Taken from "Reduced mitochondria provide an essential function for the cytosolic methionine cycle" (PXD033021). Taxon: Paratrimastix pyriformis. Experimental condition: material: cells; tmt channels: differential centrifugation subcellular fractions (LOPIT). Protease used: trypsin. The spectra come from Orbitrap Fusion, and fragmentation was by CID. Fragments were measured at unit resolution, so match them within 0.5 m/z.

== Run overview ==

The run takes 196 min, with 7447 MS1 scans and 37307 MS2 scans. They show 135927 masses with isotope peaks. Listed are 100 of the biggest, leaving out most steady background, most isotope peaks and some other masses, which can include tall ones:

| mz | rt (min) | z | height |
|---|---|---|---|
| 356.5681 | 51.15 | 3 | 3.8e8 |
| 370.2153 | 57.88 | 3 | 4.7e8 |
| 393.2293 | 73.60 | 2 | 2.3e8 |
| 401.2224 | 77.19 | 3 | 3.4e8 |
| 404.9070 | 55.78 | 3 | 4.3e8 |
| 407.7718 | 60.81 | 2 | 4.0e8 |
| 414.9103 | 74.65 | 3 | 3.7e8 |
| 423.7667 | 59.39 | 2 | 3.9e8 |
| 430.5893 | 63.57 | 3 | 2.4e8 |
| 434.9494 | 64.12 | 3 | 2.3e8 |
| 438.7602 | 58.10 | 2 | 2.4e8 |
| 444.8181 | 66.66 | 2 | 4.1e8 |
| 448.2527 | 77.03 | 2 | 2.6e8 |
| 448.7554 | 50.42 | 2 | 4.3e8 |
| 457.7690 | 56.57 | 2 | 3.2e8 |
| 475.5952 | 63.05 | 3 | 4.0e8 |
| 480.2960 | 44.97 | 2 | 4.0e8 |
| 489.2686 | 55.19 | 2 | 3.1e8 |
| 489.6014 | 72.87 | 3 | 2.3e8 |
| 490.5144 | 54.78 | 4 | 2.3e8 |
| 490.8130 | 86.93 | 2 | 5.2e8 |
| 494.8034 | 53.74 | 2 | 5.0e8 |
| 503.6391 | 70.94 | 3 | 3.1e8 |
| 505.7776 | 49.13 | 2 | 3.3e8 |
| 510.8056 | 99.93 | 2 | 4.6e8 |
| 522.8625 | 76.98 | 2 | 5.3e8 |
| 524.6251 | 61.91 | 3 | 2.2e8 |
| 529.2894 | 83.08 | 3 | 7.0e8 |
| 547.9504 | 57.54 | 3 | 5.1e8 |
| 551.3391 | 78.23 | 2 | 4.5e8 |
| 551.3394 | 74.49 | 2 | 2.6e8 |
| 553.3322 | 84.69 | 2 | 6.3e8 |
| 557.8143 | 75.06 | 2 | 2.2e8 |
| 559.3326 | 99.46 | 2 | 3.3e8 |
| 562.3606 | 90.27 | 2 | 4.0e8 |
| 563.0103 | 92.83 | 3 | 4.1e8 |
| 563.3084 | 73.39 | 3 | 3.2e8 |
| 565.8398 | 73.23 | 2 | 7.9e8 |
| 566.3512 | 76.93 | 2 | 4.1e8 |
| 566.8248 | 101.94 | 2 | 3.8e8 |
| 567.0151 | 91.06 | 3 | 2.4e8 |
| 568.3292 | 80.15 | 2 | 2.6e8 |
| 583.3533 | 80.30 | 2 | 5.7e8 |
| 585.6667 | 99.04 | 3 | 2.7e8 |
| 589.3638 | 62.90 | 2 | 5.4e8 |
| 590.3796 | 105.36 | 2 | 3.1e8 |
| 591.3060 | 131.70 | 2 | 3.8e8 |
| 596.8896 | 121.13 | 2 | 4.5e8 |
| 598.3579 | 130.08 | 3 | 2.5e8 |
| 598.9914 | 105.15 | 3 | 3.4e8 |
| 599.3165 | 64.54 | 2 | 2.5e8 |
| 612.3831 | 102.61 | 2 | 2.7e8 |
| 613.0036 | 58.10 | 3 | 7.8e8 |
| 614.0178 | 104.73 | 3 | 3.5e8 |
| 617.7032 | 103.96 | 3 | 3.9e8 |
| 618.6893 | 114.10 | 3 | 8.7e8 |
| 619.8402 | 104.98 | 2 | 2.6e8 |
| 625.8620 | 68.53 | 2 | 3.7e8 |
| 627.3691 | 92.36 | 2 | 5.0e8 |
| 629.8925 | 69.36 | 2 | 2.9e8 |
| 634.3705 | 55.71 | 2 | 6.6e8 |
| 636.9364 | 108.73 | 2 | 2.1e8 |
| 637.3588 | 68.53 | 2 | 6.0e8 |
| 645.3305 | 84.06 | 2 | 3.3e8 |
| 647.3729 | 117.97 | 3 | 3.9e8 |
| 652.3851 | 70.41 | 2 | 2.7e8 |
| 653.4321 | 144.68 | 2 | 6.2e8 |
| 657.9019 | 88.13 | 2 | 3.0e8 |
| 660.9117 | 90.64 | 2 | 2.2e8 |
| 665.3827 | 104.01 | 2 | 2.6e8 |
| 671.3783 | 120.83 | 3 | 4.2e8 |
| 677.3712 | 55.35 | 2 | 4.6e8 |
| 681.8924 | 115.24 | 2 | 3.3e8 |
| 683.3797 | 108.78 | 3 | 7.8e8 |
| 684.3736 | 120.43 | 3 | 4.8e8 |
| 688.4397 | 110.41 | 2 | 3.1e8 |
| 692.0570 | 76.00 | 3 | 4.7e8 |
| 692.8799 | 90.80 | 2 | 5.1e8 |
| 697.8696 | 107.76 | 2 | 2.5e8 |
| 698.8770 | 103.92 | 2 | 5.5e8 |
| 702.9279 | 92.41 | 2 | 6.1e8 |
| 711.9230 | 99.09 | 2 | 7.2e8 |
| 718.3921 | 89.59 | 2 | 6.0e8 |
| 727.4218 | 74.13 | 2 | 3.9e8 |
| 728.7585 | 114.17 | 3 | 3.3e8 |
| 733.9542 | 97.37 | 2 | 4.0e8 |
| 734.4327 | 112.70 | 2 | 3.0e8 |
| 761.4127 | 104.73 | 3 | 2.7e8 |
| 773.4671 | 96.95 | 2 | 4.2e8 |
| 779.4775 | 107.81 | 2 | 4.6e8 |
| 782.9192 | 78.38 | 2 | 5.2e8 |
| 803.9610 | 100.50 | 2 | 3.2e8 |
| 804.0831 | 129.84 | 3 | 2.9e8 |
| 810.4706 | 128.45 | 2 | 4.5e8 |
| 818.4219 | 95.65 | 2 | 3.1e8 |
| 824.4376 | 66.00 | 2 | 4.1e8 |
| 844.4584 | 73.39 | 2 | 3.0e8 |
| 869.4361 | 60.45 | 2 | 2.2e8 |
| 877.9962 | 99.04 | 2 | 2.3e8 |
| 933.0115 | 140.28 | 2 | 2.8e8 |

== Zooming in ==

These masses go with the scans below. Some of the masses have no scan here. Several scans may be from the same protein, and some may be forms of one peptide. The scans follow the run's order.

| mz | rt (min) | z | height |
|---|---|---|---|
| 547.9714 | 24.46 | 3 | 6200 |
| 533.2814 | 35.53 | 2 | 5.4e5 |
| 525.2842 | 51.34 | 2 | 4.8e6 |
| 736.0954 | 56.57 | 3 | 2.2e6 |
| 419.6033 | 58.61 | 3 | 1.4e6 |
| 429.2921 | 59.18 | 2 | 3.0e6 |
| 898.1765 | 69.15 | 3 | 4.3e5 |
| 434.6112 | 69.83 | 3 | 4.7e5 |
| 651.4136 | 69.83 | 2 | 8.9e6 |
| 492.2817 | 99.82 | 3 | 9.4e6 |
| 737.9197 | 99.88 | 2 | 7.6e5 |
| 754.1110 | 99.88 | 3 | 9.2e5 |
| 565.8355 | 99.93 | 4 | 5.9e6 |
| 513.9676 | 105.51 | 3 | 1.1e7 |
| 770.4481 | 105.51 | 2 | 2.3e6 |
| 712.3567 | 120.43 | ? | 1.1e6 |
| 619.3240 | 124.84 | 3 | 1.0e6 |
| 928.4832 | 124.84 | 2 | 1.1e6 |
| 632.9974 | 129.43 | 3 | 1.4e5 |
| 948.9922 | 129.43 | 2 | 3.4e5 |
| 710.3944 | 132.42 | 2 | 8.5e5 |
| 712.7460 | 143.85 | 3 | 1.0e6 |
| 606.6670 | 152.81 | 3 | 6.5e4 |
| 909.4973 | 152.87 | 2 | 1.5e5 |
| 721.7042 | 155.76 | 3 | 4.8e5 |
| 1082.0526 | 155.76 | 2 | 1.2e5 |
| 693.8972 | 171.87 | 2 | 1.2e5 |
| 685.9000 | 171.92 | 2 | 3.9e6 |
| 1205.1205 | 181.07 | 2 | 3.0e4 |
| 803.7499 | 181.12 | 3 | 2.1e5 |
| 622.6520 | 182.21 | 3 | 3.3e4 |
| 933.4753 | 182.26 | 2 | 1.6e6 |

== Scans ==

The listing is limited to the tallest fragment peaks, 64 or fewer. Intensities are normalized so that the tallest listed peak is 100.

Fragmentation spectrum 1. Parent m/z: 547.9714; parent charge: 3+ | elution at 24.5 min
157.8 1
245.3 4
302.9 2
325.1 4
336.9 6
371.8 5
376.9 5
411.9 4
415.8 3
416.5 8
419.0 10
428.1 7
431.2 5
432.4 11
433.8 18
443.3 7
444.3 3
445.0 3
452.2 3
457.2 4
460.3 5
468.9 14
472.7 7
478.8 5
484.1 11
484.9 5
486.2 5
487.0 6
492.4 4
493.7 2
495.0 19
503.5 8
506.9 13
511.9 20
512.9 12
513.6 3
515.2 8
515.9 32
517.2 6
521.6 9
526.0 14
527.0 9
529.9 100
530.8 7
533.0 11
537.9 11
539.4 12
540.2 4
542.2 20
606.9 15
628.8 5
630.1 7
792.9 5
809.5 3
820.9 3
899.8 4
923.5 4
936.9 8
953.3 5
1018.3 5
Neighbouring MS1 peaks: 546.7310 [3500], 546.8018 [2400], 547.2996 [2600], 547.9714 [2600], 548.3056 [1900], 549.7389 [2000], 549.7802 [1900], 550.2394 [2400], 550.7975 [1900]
Possible peptides: unknown

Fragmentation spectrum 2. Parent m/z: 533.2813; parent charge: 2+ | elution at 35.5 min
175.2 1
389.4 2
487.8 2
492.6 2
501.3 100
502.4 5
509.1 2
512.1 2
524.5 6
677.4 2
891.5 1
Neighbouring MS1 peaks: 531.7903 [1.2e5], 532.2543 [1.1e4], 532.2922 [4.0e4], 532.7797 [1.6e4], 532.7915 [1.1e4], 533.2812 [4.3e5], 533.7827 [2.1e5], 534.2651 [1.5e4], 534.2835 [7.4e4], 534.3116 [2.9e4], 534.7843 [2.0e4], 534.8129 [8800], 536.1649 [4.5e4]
Possible peptides: {"[TMT6plex]-NM[Oxidation]GETLR": "85%"}
Source protein: BOS complex subunit NCLN (PAPYR_1996, A0ABQ8UQJ0)
Explained peaks: 175.2 = y1; 389.4 = y3; 677.4 = b4; 891.5 = b6; 501.3 = y4-NH3; 524.5 = p-H2O++; 502.4 = y4-NH3 isotope

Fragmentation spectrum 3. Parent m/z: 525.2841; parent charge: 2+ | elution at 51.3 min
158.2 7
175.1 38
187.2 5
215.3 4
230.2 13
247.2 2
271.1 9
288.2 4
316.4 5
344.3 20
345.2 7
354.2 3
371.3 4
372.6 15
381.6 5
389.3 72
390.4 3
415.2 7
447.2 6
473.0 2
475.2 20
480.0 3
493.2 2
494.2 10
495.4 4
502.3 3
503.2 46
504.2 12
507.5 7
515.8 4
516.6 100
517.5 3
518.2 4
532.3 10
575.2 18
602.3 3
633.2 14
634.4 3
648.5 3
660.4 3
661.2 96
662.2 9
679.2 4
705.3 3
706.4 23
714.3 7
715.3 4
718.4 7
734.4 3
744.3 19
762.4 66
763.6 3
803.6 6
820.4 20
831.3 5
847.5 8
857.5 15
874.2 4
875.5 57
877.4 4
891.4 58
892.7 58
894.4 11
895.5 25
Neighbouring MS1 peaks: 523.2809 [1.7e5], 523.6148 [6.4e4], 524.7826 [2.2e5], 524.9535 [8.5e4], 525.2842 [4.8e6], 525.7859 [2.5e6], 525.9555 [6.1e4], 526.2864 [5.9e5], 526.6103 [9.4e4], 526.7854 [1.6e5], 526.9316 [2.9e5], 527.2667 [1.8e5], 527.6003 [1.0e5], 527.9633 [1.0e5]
Relative to scan 2, this peptide measures about 15.99 Da lighter. The peaks in common include scan 2's y1 and y3. Moved by the same mass: scan 2's b4 to 661.2, b6 to 875.5.
Possible peptides: {"[TMT6plex]-NMGETLR": "99%"}
Source protein: BOS complex subunit NCLN (PAPYR_1996, A0ABQ8UQJ0)
Explained peaks: 175.1 = y1; 288.2 = y2; 389.3 = y3; 518.2 = y4; 575.2 = y5; 706.4 = y6; 344.3 = b1; 475.2 = b2; 532.3 = b3; 661.2 = b4; 762.4 = b5; 875.5 = b6; 158.2 = y1-NH3; 271.1 = y2-NH3; 371.3 = y3-H2O; 744.3 = b5-H2O; 857.5 = b6-H2O; 316.4 = a1; 447.2 = a2; 734.4 = a5; 847.5 = a6; 516.6 = p-H2O++; 390.4 = y3 isotope; 662.2 = b4 isotope

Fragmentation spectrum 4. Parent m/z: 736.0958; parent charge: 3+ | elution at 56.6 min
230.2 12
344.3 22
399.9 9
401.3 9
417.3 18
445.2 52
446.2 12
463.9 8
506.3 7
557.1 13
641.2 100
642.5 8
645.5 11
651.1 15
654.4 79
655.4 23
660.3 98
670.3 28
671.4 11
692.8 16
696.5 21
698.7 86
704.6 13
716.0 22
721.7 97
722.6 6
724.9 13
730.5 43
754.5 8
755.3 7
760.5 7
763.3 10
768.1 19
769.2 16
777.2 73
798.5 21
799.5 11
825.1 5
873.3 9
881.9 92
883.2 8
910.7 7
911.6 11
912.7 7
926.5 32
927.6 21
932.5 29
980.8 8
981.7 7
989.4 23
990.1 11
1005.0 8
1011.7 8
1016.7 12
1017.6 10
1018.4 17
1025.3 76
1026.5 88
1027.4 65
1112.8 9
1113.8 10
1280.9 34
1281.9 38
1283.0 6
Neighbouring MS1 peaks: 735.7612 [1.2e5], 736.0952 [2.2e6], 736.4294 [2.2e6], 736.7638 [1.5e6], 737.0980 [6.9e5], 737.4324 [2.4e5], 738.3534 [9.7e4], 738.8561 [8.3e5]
Possible peptides: {"[TMT6plex]-NTPQQQPATK[TMT6plex]PATRPL": "99%"}
Source protein: Ribosome production factor 1 (PAPYR_6219, A0ABQ8UI52)
Explained peaks: 654.4 = y6; 1011.7 = y7; 506.3 = y7++; 1112.8 = y8; 557.1 = y8++; 1280.9 = y10; 641.2 = y10++; 881.9 = y14++; 932.5 = y15++; 344.3 = b1; 445.2 = b2; 670.3 = b4; 798.5 = b5; 399.9 = b5++; 926.5 = b6; 463.9 = b6++; 777.2 = b10++; 911.6 = b13++; 660.3 = b14+++; 692.8 = b15+++; 768.1 = b10-H2O++; 980.8 = b14-H2O++; 417.3 = a2; 730.5 = p-H2O+++; 446.2 = b2 isotope; 655.4 = y6 isotope; 671.4 = b4 isotope; 799.5 = b5 isotope; 927.6 = b6 isotope

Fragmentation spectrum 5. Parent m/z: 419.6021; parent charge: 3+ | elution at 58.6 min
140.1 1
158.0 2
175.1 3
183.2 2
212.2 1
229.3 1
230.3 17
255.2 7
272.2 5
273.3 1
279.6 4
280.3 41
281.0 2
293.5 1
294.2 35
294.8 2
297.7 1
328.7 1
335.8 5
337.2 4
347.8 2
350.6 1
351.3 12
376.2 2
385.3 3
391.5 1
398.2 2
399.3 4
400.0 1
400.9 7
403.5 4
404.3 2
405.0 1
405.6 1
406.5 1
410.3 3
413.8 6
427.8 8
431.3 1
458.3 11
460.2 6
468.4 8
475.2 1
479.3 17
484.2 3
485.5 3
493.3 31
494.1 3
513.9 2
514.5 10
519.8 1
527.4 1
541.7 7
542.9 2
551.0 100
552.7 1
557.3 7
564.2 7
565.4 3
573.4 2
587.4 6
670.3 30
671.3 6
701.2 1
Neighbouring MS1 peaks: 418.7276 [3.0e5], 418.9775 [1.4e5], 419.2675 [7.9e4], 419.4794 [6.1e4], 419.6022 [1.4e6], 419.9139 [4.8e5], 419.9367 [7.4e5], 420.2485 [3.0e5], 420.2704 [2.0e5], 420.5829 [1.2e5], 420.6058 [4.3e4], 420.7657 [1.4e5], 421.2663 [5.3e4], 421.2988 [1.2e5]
Possible peptides: {"[TMT6plex]-K[TMT6plex]PLGMPR": "99%"}
Source protein: N-acetyltransferase domain-containing protein (PAPYR_8691, A0ABQ8UA30)
Explained peaks: 175.1 = y1; 272.2 = y2; 460.2 = y4; 670.3 = y6; 335.8 = y6++; 587.4 = b1; 294.2 = b1++; 399.3 = b3++; 427.8 = b4++; 493.3 = b5++; 255.2 = y2-NH3; 671.3 = y6 isotope

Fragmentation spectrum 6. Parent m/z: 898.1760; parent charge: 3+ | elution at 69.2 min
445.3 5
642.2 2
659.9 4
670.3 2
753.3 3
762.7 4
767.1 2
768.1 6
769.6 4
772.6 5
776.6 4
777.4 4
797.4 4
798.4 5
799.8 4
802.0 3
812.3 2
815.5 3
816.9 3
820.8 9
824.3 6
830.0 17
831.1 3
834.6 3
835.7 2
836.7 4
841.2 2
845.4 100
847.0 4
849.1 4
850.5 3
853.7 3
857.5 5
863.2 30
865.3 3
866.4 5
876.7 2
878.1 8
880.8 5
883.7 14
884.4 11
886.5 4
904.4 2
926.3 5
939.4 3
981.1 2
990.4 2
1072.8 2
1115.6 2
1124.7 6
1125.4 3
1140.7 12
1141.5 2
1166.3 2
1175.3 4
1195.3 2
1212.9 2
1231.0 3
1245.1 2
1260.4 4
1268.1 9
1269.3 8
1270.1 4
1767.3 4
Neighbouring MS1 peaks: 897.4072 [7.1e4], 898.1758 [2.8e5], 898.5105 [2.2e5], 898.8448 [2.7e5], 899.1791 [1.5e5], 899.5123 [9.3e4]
Relative to scan 4, this peptide measures about 486.24 Da heavier. The peaks in common include scan 4's b2, b4 and b5. Shifted by that mass, divided by the ion's charge: that scan's y6 to 1140.7 (y11 here), y10 to 1767.3 (y15 here), y14++ to 1124.7 (y19++ here), y15++ to 1175.3 (y20++ here).
Possible peptides: {"[TMT6plex]-NTPQQQPATK[TMT6plex]PATRPLNSVVS": "99%"}
Source protein: Ribosome production factor 1 (PAPYR_6219, A0ABQ8UI52)
Explained peaks: 1140.7 = y11; 1767.3 = y15; 883.7 = y15++; 1124.7 = y19++; 1175.3 = y20++; 445.3 = b2; 670.3 = b4; 798.4 = b5; 1195.3 = b18++; 863.2 = b20+++

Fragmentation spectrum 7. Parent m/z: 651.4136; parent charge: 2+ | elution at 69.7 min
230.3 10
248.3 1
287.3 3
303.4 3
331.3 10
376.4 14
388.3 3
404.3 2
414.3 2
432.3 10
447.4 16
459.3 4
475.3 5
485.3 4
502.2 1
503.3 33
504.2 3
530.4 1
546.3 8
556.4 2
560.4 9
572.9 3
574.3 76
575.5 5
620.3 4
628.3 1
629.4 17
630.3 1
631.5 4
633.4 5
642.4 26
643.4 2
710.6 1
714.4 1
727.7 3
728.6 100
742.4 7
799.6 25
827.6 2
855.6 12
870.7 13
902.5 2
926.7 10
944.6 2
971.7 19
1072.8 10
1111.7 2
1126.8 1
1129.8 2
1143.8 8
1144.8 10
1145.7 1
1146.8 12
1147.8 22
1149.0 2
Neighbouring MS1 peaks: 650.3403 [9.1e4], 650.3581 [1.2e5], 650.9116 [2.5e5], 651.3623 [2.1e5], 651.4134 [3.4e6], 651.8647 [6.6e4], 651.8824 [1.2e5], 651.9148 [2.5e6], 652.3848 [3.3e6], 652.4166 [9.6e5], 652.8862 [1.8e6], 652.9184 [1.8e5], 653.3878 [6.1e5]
Possible peptides: {"[TMT6plex]-TTAAPALAK[TMT6plex]": "99%"}
Source protein: RNA-binding protein 34 (PAPYR_7736, A0ABQ8UFL6)
Explained peaks: 376.4 = y1; 447.4 = y2; 560.4 = y3; 631.5 = y4; 728.6 = y5; 799.6 = y6; 870.7 = y7; 971.7 = y8; 331.3 = b1; 432.3 = b2; 503.3 = b3; 574.3 = b4; 742.4 = b6; 855.6 = b7; 926.7 = b8; 414.3 = b2-H2O; 485.3 = b3-H2O; 556.4 = b4-H2O; 303.4 = a1; 404.3 = a2; 475.3 = a3; 546.3 = a4; 642.4 = p-H2O++; 504.2 = b3 isotope; 575.5 = b4 isotope

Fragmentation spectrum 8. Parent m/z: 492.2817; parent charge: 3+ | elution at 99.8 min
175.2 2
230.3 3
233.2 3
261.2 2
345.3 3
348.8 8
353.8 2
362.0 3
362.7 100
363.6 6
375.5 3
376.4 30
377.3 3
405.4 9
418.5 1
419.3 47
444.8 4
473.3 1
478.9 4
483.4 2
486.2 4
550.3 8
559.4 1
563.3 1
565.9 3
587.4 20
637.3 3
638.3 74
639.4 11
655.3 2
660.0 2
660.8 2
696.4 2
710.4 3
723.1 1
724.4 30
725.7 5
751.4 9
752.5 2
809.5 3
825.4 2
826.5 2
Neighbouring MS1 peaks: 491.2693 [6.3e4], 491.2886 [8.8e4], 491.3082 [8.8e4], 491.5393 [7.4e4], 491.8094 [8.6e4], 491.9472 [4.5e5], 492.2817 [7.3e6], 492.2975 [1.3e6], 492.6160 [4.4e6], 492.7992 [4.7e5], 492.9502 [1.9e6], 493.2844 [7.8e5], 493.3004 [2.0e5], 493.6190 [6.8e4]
Possible peptides: {"[TMT6plex]-DIEHIFDK[TMT6plex]": "99%"}
Source protein: Serine/arginine-rich splicing factor 4 (PAPYR_10565, A0ABQ8U5N9)
Explained peaks: 638.3 = y3; 751.4 = y4; 444.8 = y5++; 565.9 = y7++; 345.3 = b1; 587.4 = b3; 724.4 = b4; 362.7 = b4++; 419.3 = b5++; 550.3 = b7++; 376.4 = y1 or y4++; 639.4 = y3 isotope; 752.5 = y4 isotope

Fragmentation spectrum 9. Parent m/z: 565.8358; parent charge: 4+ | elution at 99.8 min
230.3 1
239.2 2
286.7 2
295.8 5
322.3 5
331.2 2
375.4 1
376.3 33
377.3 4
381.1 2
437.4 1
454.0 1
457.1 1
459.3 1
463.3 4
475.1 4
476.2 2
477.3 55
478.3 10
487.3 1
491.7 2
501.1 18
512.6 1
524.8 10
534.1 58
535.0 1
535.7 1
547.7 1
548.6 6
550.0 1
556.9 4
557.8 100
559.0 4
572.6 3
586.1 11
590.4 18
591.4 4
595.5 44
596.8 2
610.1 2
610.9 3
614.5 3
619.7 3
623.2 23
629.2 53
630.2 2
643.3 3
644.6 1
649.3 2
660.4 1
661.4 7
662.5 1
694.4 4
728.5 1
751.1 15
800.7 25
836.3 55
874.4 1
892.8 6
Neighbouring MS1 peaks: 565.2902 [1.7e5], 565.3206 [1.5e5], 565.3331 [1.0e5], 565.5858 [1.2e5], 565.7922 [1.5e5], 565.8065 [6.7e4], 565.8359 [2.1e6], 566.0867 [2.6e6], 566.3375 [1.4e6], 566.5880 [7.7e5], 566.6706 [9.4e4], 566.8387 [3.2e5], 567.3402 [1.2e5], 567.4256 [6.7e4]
Possible peptides: {"[TMT6plex]-VSPFVDAHHPALVAITK[TMT6plex]": "99%"}
Source protein: BOS complex subunit NCLN (PAPYR_1996, A0ABQ8UQJ0)
Explained peaks: 376.3 = y1; 477.3 = y2; 239.2 = y2++; 590.4 = y3; 295.8 = y3++; 661.4 = y4; 751.1 = b12++; 501.1 = b12+++; 800.7 = b13++; 534.1 = b13+++; 836.3 = b14++; 557.8 = b14+++; 595.5 = b15+++; 629.2 = b16+++; 623.2 = b16-H2O+++; 377.3 = y1 isotope; 478.3 = y2 isotope; 591.4 = y3 isotope; 662.5 = y4 isotope

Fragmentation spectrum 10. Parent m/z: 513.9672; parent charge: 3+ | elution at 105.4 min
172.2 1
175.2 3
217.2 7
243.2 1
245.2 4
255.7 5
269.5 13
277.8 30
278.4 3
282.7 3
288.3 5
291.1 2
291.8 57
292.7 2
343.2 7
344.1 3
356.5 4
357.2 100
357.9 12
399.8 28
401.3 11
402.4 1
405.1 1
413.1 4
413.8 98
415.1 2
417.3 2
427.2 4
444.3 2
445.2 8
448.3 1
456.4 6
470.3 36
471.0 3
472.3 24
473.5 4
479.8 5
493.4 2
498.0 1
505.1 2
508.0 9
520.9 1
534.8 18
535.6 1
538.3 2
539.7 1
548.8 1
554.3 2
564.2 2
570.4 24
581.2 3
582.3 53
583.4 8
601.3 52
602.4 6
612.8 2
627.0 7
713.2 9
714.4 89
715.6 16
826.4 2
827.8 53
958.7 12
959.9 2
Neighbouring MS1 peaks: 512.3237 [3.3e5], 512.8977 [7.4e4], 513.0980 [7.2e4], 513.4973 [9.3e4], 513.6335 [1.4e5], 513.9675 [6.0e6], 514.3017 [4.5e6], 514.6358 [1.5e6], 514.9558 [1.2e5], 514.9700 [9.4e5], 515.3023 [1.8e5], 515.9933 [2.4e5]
Possible peptides: {"[TMT6plex]-NTHMILEALIR": "99%"}
Source protein: BOS complex subunit NCLN (PAPYR_1996, A0ABQ8UQJ0)
Explained peaks: 175.2 = y1; 288.3 = y2; 401.3 = y3; 472.3 = y4; 601.3 = y5; 714.4 = y6; 357.9 = y6++; 958.7 = y8; 479.8 = y8++; 399.8 = y10+++; 445.2 = b2; 582.3 = b3; 291.8 = b3++; 713.2 = b4; 357.2 = b4++; 826.4 = b5; 413.8 = b5++; 470.3 = b6++; 534.8 = b7++; 570.4 = b8++; 627.0 = b9++; 427.2 = b2-H2O; 508.0 = p-H2O+++; 402.4 = y3 isotope; 473.5 = y4 isotope; 583.4 = b3 isotope; 602.4 = y5 isotope; 715.6 = y6 isotope; 959.9 = y8 isotope

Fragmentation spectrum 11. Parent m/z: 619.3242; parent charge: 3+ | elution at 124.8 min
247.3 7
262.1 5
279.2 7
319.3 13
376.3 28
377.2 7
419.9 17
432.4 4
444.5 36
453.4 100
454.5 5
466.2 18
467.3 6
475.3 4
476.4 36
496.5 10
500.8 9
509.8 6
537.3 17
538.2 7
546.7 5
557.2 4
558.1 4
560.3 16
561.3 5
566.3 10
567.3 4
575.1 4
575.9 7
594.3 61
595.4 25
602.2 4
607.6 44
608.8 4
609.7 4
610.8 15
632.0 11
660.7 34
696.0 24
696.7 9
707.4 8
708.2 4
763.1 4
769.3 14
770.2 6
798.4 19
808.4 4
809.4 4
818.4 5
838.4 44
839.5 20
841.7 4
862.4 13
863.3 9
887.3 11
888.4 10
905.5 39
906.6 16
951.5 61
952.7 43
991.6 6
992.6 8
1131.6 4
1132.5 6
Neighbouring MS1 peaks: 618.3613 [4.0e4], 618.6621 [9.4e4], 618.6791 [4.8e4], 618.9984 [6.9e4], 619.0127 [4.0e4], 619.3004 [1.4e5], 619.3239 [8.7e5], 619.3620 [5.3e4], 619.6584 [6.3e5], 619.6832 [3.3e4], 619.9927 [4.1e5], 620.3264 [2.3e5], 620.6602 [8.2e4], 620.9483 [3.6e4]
Possible peptides: {"[TMT6plex]-MAQYDLPTIGAFGSR": "99%"}
Source protein: BOS complex subunit NCLN (PAPYR_1996, A0ABQ8UQJ0)
Explained peaks: 262.1 = y2; 319.3 = y3; 466.2 = y4; 537.3 = y5; 594.3 = y6; 707.4 = y7; 808.4 = y8; 905.5 = y9; 453.4 = y9++; 509.8 = y10++; 432.4 = b2; 560.3 = b3; 838.4 = b5; 419.9 = b5++; 951.5 = b6; 476.4 = b6++; 632.0 = b9++; 660.7 = b10++; 696.0 = b11++; 769.3 = b12++; 798.4 = b13++; 444.5 = y9-H2O++; 500.8 = y10-H2O++; 1131.6 = b8-H2O; 1132.5 = b8-NH3; 566.3 = b8-H2O++; 467.3 = y4 isotope; 538.2 = y5 isotope; 561.3 = b3 isotope; 595.4 = y6 isotope; 708.2 = y7 isotope; 839.5 = b5 isotope; 906.6 = y9 isotope; 952.7 = b6 isotope

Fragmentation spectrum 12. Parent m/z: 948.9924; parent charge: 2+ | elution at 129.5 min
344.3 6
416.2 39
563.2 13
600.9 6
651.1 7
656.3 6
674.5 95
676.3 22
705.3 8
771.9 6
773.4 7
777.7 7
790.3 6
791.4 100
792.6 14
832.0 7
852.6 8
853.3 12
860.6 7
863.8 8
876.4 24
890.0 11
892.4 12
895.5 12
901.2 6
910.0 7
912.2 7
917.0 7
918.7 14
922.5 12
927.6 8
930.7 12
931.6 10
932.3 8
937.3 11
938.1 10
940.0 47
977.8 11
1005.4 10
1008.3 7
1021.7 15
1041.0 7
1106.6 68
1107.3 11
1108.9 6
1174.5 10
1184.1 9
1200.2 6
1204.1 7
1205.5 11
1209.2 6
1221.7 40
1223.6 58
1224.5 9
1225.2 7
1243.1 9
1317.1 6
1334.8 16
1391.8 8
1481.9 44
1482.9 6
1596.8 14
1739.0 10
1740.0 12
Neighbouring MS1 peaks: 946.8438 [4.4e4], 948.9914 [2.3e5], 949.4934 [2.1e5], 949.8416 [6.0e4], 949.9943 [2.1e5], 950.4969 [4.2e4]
Possible peptides: {"[TMT6plex]-ADFLDTESDVSLISR": "99%"}
Source protein: BOS complex subunit NCLN (PAPYR_1996, A0ABQ8UQJ0)
Explained peaks: 674.5 = y6; 876.4 = y8; 1005.4 = y9; 1106.6 = y10; 1221.7 = y11; 1334.8 = y12; 1481.9 = y13; 1596.8 = y14; 416.2 = b2; 563.2 = b3; 676.3 = b4; 791.4 = b5; 892.4 = b6; 1021.7 = b7; 1223.6 = b9; 773.4 = b5-H2O; 1205.5 = b9-H2O; 1391.8 = b11-H2O; 940.0 = p-H2O++; 1224.5 = b9 isotope; 1482.9 = y13 isotope

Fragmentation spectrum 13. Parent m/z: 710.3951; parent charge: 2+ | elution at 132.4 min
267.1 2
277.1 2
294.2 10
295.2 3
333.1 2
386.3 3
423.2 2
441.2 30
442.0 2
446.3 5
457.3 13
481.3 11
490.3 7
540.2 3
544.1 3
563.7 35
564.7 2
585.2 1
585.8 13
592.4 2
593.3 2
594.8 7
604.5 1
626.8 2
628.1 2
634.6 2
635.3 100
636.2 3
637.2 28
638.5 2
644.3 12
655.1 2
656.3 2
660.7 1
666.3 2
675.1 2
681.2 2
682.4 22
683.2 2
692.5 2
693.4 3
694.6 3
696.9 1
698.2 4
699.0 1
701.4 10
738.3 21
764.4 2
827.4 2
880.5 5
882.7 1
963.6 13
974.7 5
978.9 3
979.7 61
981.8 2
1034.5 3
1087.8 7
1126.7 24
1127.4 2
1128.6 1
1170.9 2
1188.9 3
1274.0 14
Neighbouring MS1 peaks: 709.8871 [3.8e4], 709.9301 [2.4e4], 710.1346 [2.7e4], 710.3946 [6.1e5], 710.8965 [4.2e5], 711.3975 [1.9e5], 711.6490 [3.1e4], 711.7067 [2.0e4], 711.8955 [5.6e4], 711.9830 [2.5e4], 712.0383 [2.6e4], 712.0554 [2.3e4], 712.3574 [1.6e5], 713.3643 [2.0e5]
Possible peptides: {"[TMT6plex]-GVAPQPTVFFQ": "99%"}
Source protein: BOS complex subunit NCLN (PAPYR_1996, A0ABQ8UQJ0)
Explained peaks: 294.2 = y2; 441.2 = y3; 540.2 = y4; 738.3 = y6; 963.6 = y8; 1034.5 = y9; 386.3 = b2; 457.3 = b3; 682.4 = b5; 880.5 = b7; 979.7 = b8; 1126.7 = b9; 1274.0 = b10; 701.4 = p-H2O++; 442.0 = y3 isotope; 683.2 = b5 isotope

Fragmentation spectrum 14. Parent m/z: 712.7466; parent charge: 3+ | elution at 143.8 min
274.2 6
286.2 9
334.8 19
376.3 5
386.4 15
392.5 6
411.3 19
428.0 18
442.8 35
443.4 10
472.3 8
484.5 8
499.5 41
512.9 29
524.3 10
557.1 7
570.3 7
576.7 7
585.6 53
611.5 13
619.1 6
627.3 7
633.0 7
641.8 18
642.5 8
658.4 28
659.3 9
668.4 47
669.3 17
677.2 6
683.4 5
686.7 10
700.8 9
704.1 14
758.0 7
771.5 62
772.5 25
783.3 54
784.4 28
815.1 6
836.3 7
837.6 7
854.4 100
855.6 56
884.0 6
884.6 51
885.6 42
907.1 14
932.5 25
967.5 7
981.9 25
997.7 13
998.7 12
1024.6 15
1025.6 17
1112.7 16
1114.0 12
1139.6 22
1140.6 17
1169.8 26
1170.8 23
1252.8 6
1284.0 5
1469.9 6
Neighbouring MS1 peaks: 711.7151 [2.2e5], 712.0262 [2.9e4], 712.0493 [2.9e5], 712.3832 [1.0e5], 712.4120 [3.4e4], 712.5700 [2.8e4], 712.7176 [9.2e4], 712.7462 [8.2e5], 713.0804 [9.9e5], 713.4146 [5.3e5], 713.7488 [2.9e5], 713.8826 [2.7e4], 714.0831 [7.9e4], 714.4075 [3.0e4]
Possible peptides: {"[TMT6plex]-LESVLLLDGIADGSLHVR": "99%"}
Source protein: BOS complex subunit NCLN (PAPYR_1996, A0ABQ8UQJ0)
Explained peaks: 274.2 = y2; 411.3 = y3; 524.3 = y4; 611.5 = y5; 668.4 = y6; 334.8 = y6++; 783.3 = y7; 392.5 = y7++; 854.4 = y8; 967.5 = y9; 484.5 = y9++; 1024.6 = y10; 512.9 = y10++; 1139.6 = y11; 570.3 = y11++; 1252.8 = y12; 683.4 = y13++; 472.3 = b2; 658.4 = b4; 771.5 = b5; 386.4 = b5++; 884.6 = b6; 442.8 = b6++; 997.7 = b7; 499.5 = b7++; 1112.7 = b8; 1169.8 = b9; 585.6 = b9++; 641.8 = b10++; 981.9 = b17++; 836.3 = y8-H2O; 633.0 = b10-H2O++; 659.3 = b4 isotope; 669.3 = y6 isotope; 772.5 = b5 isotope; 784.4 = y7 isotope; 855.6 = y8 isotope; 1140.6 = y11 isotope; 1170.8 = b9 isotope

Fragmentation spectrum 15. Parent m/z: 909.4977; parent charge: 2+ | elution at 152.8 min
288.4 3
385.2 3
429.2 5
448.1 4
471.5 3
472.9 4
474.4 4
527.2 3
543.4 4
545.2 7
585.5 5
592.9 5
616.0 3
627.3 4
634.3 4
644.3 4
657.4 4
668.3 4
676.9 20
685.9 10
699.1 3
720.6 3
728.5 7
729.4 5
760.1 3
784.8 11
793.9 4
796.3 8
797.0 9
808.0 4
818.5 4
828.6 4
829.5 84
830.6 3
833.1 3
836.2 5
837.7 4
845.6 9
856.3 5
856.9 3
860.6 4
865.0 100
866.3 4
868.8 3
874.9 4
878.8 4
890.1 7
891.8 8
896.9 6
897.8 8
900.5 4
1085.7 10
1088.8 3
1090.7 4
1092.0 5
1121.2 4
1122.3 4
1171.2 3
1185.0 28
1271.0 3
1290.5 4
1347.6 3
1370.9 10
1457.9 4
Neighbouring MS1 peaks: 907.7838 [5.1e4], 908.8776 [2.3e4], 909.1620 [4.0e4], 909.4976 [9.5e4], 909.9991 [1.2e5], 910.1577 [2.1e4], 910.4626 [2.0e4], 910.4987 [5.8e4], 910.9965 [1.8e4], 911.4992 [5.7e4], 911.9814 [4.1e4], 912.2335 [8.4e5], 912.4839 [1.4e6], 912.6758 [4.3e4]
Possible peptides: {"[TMT6plex]-LQGEAPFLVSVSEAAA": "90%"}
Source protein: Ribosome production factor 1 (PAPYR_6219, A0ABQ8UI52)
Explained peaks: 448.1 = y5; 634.3 = y7; 1090.7 = y11; 1347.6 = y14; 471.5 = b2; 657.4 = b4; 728.5 = b5; 1085.7 = b8; 1185.0 = b9; 1370.9 = b11; 828.6 = y9-H2O

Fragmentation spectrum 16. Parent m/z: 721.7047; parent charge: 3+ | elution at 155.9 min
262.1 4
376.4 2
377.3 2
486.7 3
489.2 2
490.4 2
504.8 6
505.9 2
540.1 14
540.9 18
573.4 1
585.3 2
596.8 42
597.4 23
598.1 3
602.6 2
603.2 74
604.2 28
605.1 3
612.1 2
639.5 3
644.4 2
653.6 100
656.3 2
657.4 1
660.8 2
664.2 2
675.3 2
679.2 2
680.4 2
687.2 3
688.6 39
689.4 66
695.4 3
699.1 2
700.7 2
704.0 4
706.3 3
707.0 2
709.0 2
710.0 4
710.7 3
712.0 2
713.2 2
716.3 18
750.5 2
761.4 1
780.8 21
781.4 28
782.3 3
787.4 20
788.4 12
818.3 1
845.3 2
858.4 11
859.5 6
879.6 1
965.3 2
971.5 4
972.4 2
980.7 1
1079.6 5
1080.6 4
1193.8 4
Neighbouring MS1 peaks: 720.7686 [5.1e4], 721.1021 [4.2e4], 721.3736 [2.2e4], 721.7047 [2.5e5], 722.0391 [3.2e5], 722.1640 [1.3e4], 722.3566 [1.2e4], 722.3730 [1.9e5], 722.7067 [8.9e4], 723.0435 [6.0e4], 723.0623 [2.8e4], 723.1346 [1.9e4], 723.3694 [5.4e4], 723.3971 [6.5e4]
Possible peptides: {"[TMT6plex]-FQNMEEALLAALPEDSR": "99%"}
Source protein: BOS complex subunit NCLN (PAPYR_1996, A0ABQ8UQJ0)
Explained peaks: 262.1 = y2; 603.2 = y5; 716.3 = y6; 787.4 = y7; 858.4 = y8; 971.5 = y9; 486.7 = y9++; 1079.6 = b7; 596.8 = b8++; 653.6 = b9++; 689.4 = b10++; 780.8 = b12++; 604.2 = y5 isotope; 788.4 = y7 isotope; 859.5 = y8 isotope; 972.4 = y9 isotope; 1080.6 = b7 isotope

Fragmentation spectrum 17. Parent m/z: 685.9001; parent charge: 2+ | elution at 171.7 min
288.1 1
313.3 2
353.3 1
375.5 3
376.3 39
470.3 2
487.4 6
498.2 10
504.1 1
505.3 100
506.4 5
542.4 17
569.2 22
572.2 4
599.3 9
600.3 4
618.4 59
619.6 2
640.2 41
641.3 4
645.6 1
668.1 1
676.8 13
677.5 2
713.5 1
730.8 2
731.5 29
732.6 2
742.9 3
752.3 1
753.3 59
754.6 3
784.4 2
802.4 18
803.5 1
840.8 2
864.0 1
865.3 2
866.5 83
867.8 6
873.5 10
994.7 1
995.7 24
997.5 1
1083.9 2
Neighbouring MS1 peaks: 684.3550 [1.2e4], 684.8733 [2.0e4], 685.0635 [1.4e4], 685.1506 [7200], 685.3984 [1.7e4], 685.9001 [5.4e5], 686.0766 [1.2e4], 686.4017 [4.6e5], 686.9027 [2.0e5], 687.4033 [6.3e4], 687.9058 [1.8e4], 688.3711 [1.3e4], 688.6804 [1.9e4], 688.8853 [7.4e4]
Possible peptides: {"[Acetyl]-MNPIAALIEK[TMT6plex]": "99%"}
Source protein: RNA-binding protein 34 (PAPYR_7736, A0ABQ8UFL6)
Explained peaks: 376.3 = y1; 505.3 = y2; 618.4 = y3; 731.5 = y4; 802.4 = y5; 873.5 = y6; 542.4 = y8++; 599.3 = y9++; 288.1 = b2; 498.2 = b4; 569.2 = b5; 640.2 = b6; 753.3 = b7; 866.5 = b8; 995.7 = b9; 487.4 = y2-H2O; 676.8 = p-H2O++; 506.4 = y2 isotope; 641.3 = b6 isotope; 732.6 = y4 isotope; 803.5 = y5 isotope

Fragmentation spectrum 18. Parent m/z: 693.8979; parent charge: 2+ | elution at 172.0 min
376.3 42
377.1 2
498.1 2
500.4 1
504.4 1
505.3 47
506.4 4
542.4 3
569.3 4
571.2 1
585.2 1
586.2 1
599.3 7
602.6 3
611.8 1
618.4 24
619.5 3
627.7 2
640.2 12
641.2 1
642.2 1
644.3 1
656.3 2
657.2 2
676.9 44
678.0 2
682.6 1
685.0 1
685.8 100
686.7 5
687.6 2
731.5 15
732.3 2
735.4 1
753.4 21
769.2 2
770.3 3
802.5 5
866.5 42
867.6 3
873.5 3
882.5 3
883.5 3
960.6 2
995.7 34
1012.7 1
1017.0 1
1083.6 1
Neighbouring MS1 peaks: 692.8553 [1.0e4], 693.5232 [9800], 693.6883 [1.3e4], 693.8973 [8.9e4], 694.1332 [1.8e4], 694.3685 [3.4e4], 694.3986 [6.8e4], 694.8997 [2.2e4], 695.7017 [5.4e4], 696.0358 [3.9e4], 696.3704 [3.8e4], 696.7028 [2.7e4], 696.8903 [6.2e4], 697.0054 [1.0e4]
Against scan 17, the neutral mass is about 16.00 Da heavier. The peaks in common include scan 17's y1, y2, y3, y4, y5, y6, y8++ and y9++. Moved by the same mass: scan 17's b5 to 585.2, b6 to 656.3, b8 to 882.5.
Possible peptides: {"[Acetyl]-M[Oxidation]NPIAALIEK[TMT6plex]": "99%"}
Source protein: RNA-binding protein 34 (PAPYR_7736, A0ABQ8UFL6)
Explained peaks: 376.3 = y1; 505.3 = y2; 618.4 = y3; 731.5 = y4; 802.5 = y5; 873.5 = y6; 542.4 = y8++; 599.3 = y9++; 585.2 = b5; 656.3 = b6; 882.5 = b8; 685.8 = p-NH3++; 506.4 = y2 isotope; 619.5 = y3 isotope; 732.3 = y4 isotope

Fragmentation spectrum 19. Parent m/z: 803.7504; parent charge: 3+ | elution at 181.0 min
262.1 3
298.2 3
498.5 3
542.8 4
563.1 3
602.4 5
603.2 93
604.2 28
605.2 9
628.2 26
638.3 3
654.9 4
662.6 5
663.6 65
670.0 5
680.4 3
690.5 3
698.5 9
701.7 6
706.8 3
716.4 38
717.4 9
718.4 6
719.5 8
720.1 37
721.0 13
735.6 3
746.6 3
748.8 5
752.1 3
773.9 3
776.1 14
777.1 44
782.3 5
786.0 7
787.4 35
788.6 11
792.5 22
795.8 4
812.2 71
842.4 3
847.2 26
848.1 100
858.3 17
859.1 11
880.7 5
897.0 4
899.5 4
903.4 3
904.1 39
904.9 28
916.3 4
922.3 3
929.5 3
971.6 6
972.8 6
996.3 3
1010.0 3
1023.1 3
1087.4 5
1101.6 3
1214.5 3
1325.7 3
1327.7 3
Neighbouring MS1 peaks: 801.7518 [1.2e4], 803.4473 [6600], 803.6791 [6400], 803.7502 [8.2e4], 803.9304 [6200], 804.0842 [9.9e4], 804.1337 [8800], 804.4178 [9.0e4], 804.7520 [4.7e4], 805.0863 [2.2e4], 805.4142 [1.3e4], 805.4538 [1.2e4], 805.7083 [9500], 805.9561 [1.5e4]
Against scan 16, the neutral mass is about 246.14 Da heavier. Shared peaks include that scan's y2, y5, y6, y7, y8 and y9. Shifted by that mass, divided by the ion's charge: scan 16's b7 to 1325.7 (b9 here), b8++ to 720.1 (b10++ here), b10++ to 812.2 (b12++ here), b12++ to 904.1 (b14++ here).
Possible peptides: {"[TMT6plex]-VFFQNMEEALLAALPEDSR": "90%"}
Source protein: BOS complex subunit NCLN (PAPYR_1996, A0ABQ8UQJ0)
Explained peaks: 262.1 = y2; 603.2 = y5; 716.4 = y6; 787.4 = y7; 858.3 = y8; 971.6 = y9; 542.8 = y10++; 1325.7 = b9; 663.6 = b9++; 720.1 = b10++; 776.1 = b11++; 812.2 = b12++; 904.1 = b14++; 698.5 = y13-H2O++ or y6-H2O; 847.2 = b13++ or b5-H2O; 604.2 = y5 isotope; 717.4 = y6 isotope; 859.1 = y8 isotope

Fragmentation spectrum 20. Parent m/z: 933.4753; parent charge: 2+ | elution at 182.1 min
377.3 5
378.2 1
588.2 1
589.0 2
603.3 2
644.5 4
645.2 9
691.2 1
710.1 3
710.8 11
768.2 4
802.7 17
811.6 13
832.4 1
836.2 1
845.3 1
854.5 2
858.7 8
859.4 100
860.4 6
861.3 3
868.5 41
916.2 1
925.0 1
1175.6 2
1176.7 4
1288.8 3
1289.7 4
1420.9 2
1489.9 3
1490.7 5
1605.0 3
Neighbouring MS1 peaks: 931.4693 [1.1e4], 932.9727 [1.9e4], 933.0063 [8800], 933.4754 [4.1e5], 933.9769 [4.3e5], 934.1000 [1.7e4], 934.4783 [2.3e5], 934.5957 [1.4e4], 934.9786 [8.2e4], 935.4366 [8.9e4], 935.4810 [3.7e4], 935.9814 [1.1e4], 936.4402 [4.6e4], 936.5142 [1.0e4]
Possible peptides: {"[TMT6plex]-FPETQDDLLMDSIL": "90%"}
Source protein: Ribosome production factor 1 (PAPYR_6219, A0ABQ8UI52)
Explained peaks: 1489.9 = y13; 377.3 = b1; 832.4 = b5; 1175.6 = b8; 1288.8 = b9; 1605.0 = b12-NH3; 378.2 = b1 isotope

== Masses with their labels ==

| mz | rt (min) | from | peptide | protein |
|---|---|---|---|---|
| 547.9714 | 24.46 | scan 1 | unlabelled | - |
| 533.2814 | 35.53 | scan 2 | [TMT6plex]-NM[Oxidation]GETLR | BOS complex subunit NCLN (A0ABQ8UQJ0) |
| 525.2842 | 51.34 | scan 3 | [TMT6plex]-NMGETLR | BOS complex subunit NCLN (A0ABQ8UQJ0) |
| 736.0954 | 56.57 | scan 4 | [TMT6plex]-NTPQQQPATK[TMT6plex]PATRPL | Ribosome production factor 1 (A0ABQ8UI52) |
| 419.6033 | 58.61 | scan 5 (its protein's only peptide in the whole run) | [TMT6plex]-K[TMT6plex]PLGMPR | N-acetyltransferase domain-containing protein (A0ABQ8UA30) (rests on one peptide) |
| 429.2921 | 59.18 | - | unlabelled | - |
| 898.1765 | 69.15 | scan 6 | [TMT6plex]-NTPQQQPATK[TMT6plex]PATRPLNSVVS | Ribosome production factor 1 (A0ABQ8UI52) |
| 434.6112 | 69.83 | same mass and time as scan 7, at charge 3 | [TMT6plex]-TTAAPALAK[TMT6plex] | RNA-binding protein 34 (A0ABQ8UFL6) |
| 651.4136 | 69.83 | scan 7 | [TMT6plex]-TTAAPALAK[TMT6plex] | RNA-binding protein 34 (A0ABQ8UFL6) |
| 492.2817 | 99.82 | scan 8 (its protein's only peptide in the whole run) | [TMT6plex]-DIEHIFDK[TMT6plex] | Serine/arginine-rich splicing factor 4 (A0ABQ8U5N9) (rests on one peptide) |
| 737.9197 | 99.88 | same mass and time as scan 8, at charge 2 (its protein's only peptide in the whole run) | [TMT6plex]-DIEHIFDK[TMT6plex] | Serine/arginine-rich splicing factor 4 (A0ABQ8U5N9) (rests on one peptide) |
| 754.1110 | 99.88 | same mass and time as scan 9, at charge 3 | [TMT6plex]-VSPFVDAHHPALVAITK[TMT6plex] | BOS complex subunit NCLN (A0ABQ8UQJ0) |
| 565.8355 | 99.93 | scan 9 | [TMT6plex]-VSPFVDAHHPALVAITK[TMT6plex] | BOS complex subunit NCLN (A0ABQ8UQJ0) |
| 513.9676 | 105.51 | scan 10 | [TMT6plex]-NTHMILEALIR | BOS complex subunit NCLN (A0ABQ8UQJ0) |
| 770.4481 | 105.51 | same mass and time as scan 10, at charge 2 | [TMT6plex]-NTHMILEALIR | BOS complex subunit NCLN (A0ABQ8UQJ0) |
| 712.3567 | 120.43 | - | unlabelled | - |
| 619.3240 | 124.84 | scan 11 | [TMT6plex]-MAQYDLPTIGAFGSR | BOS complex subunit NCLN (A0ABQ8UQJ0) |
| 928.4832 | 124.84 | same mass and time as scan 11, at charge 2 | [TMT6plex]-MAQYDLPTIGAFGSR | BOS complex subunit NCLN (A0ABQ8UQJ0) |
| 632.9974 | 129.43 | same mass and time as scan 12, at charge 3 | [TMT6plex]-ADFLDTESDVSLISR | BOS complex subunit NCLN (A0ABQ8UQJ0) |
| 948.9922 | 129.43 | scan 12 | [TMT6plex]-ADFLDTESDVSLISR | BOS complex subunit NCLN (A0ABQ8UQJ0) |
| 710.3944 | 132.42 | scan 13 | [TMT6plex]-GVAPQPTVFFQ | BOS complex subunit NCLN (A0ABQ8UQJ0) |
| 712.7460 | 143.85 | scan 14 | [TMT6plex]-LESVLLLDGIADGSLHVR | BOS complex subunit NCLN (A0ABQ8UQJ0) |
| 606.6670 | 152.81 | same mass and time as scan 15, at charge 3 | [TMT6plex]-LQGEAPFLVSVSEAAA | Ribosome production factor 1 (A0ABQ8UI52) |
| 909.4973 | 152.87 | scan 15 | [TMT6plex]-LQGEAPFLVSVSEAAA | Ribosome production factor 1 (A0ABQ8UI52) |
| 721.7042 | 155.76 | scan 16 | [TMT6plex]-FQNMEEALLAALPEDSR | BOS complex subunit NCLN (A0ABQ8UQJ0) |
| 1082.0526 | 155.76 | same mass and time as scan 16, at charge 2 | [TMT6plex]-FQNMEEALLAALPEDSR | BOS complex subunit NCLN (A0ABQ8UQJ0) |
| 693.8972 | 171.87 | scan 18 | [Acetyl]-M[Oxidation]NPIAALIEK[TMT6plex] | RNA-binding protein 34 (A0ABQ8UFL6) |
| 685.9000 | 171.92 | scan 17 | [Acetyl]-MNPIAALIEK[TMT6plex] | RNA-binding protein 34 (A0ABQ8UFL6) |
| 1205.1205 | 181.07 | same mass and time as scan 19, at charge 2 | [TMT6plex]-VFFQNMEEALLAALPEDSR | BOS complex subunit NCLN (A0ABQ8UQJ0) |
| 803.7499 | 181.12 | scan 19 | [TMT6plex]-VFFQNMEEALLAALPEDSR | BOS complex subunit NCLN (A0ABQ8UQJ0) |
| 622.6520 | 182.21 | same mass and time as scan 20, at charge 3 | [TMT6plex]-FPETQDDLLMDSIL | Ribosome production factor 1 (A0ABQ8UI52) |
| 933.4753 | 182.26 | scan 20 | [TMT6plex]-FPETQDDLLMDSIL | Ribosome production factor 1 (A0ABQ8UI52) |

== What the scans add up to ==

- Scans 2, 3, 9, 10, 11, 12, 13, 14, 16 and 19: 9 peptides of BOS complex subunit NCLN (PAPYR_1996, A0ABQ8UQJ0). These scans cover residues 27-41, 249-266, 315-340, 366-391 and 433-456 of its 528 residues.
- Scans 4, 6, 15 and 20: 4 peptides of Ribosome production factor 1 (PAPYR_6219, A0ABQ8UI52). These scans cover residues 1382-1395, 1410-1430 and 1447-1462 of its 1488 residues.
- Scans 7, 17 and 18: 2 peptides of RNA-binding protein 34 (PAPYR_7736, A0ABQ8UFL6). These scans cover residues 1-10 and 329-337 of its 463 residues.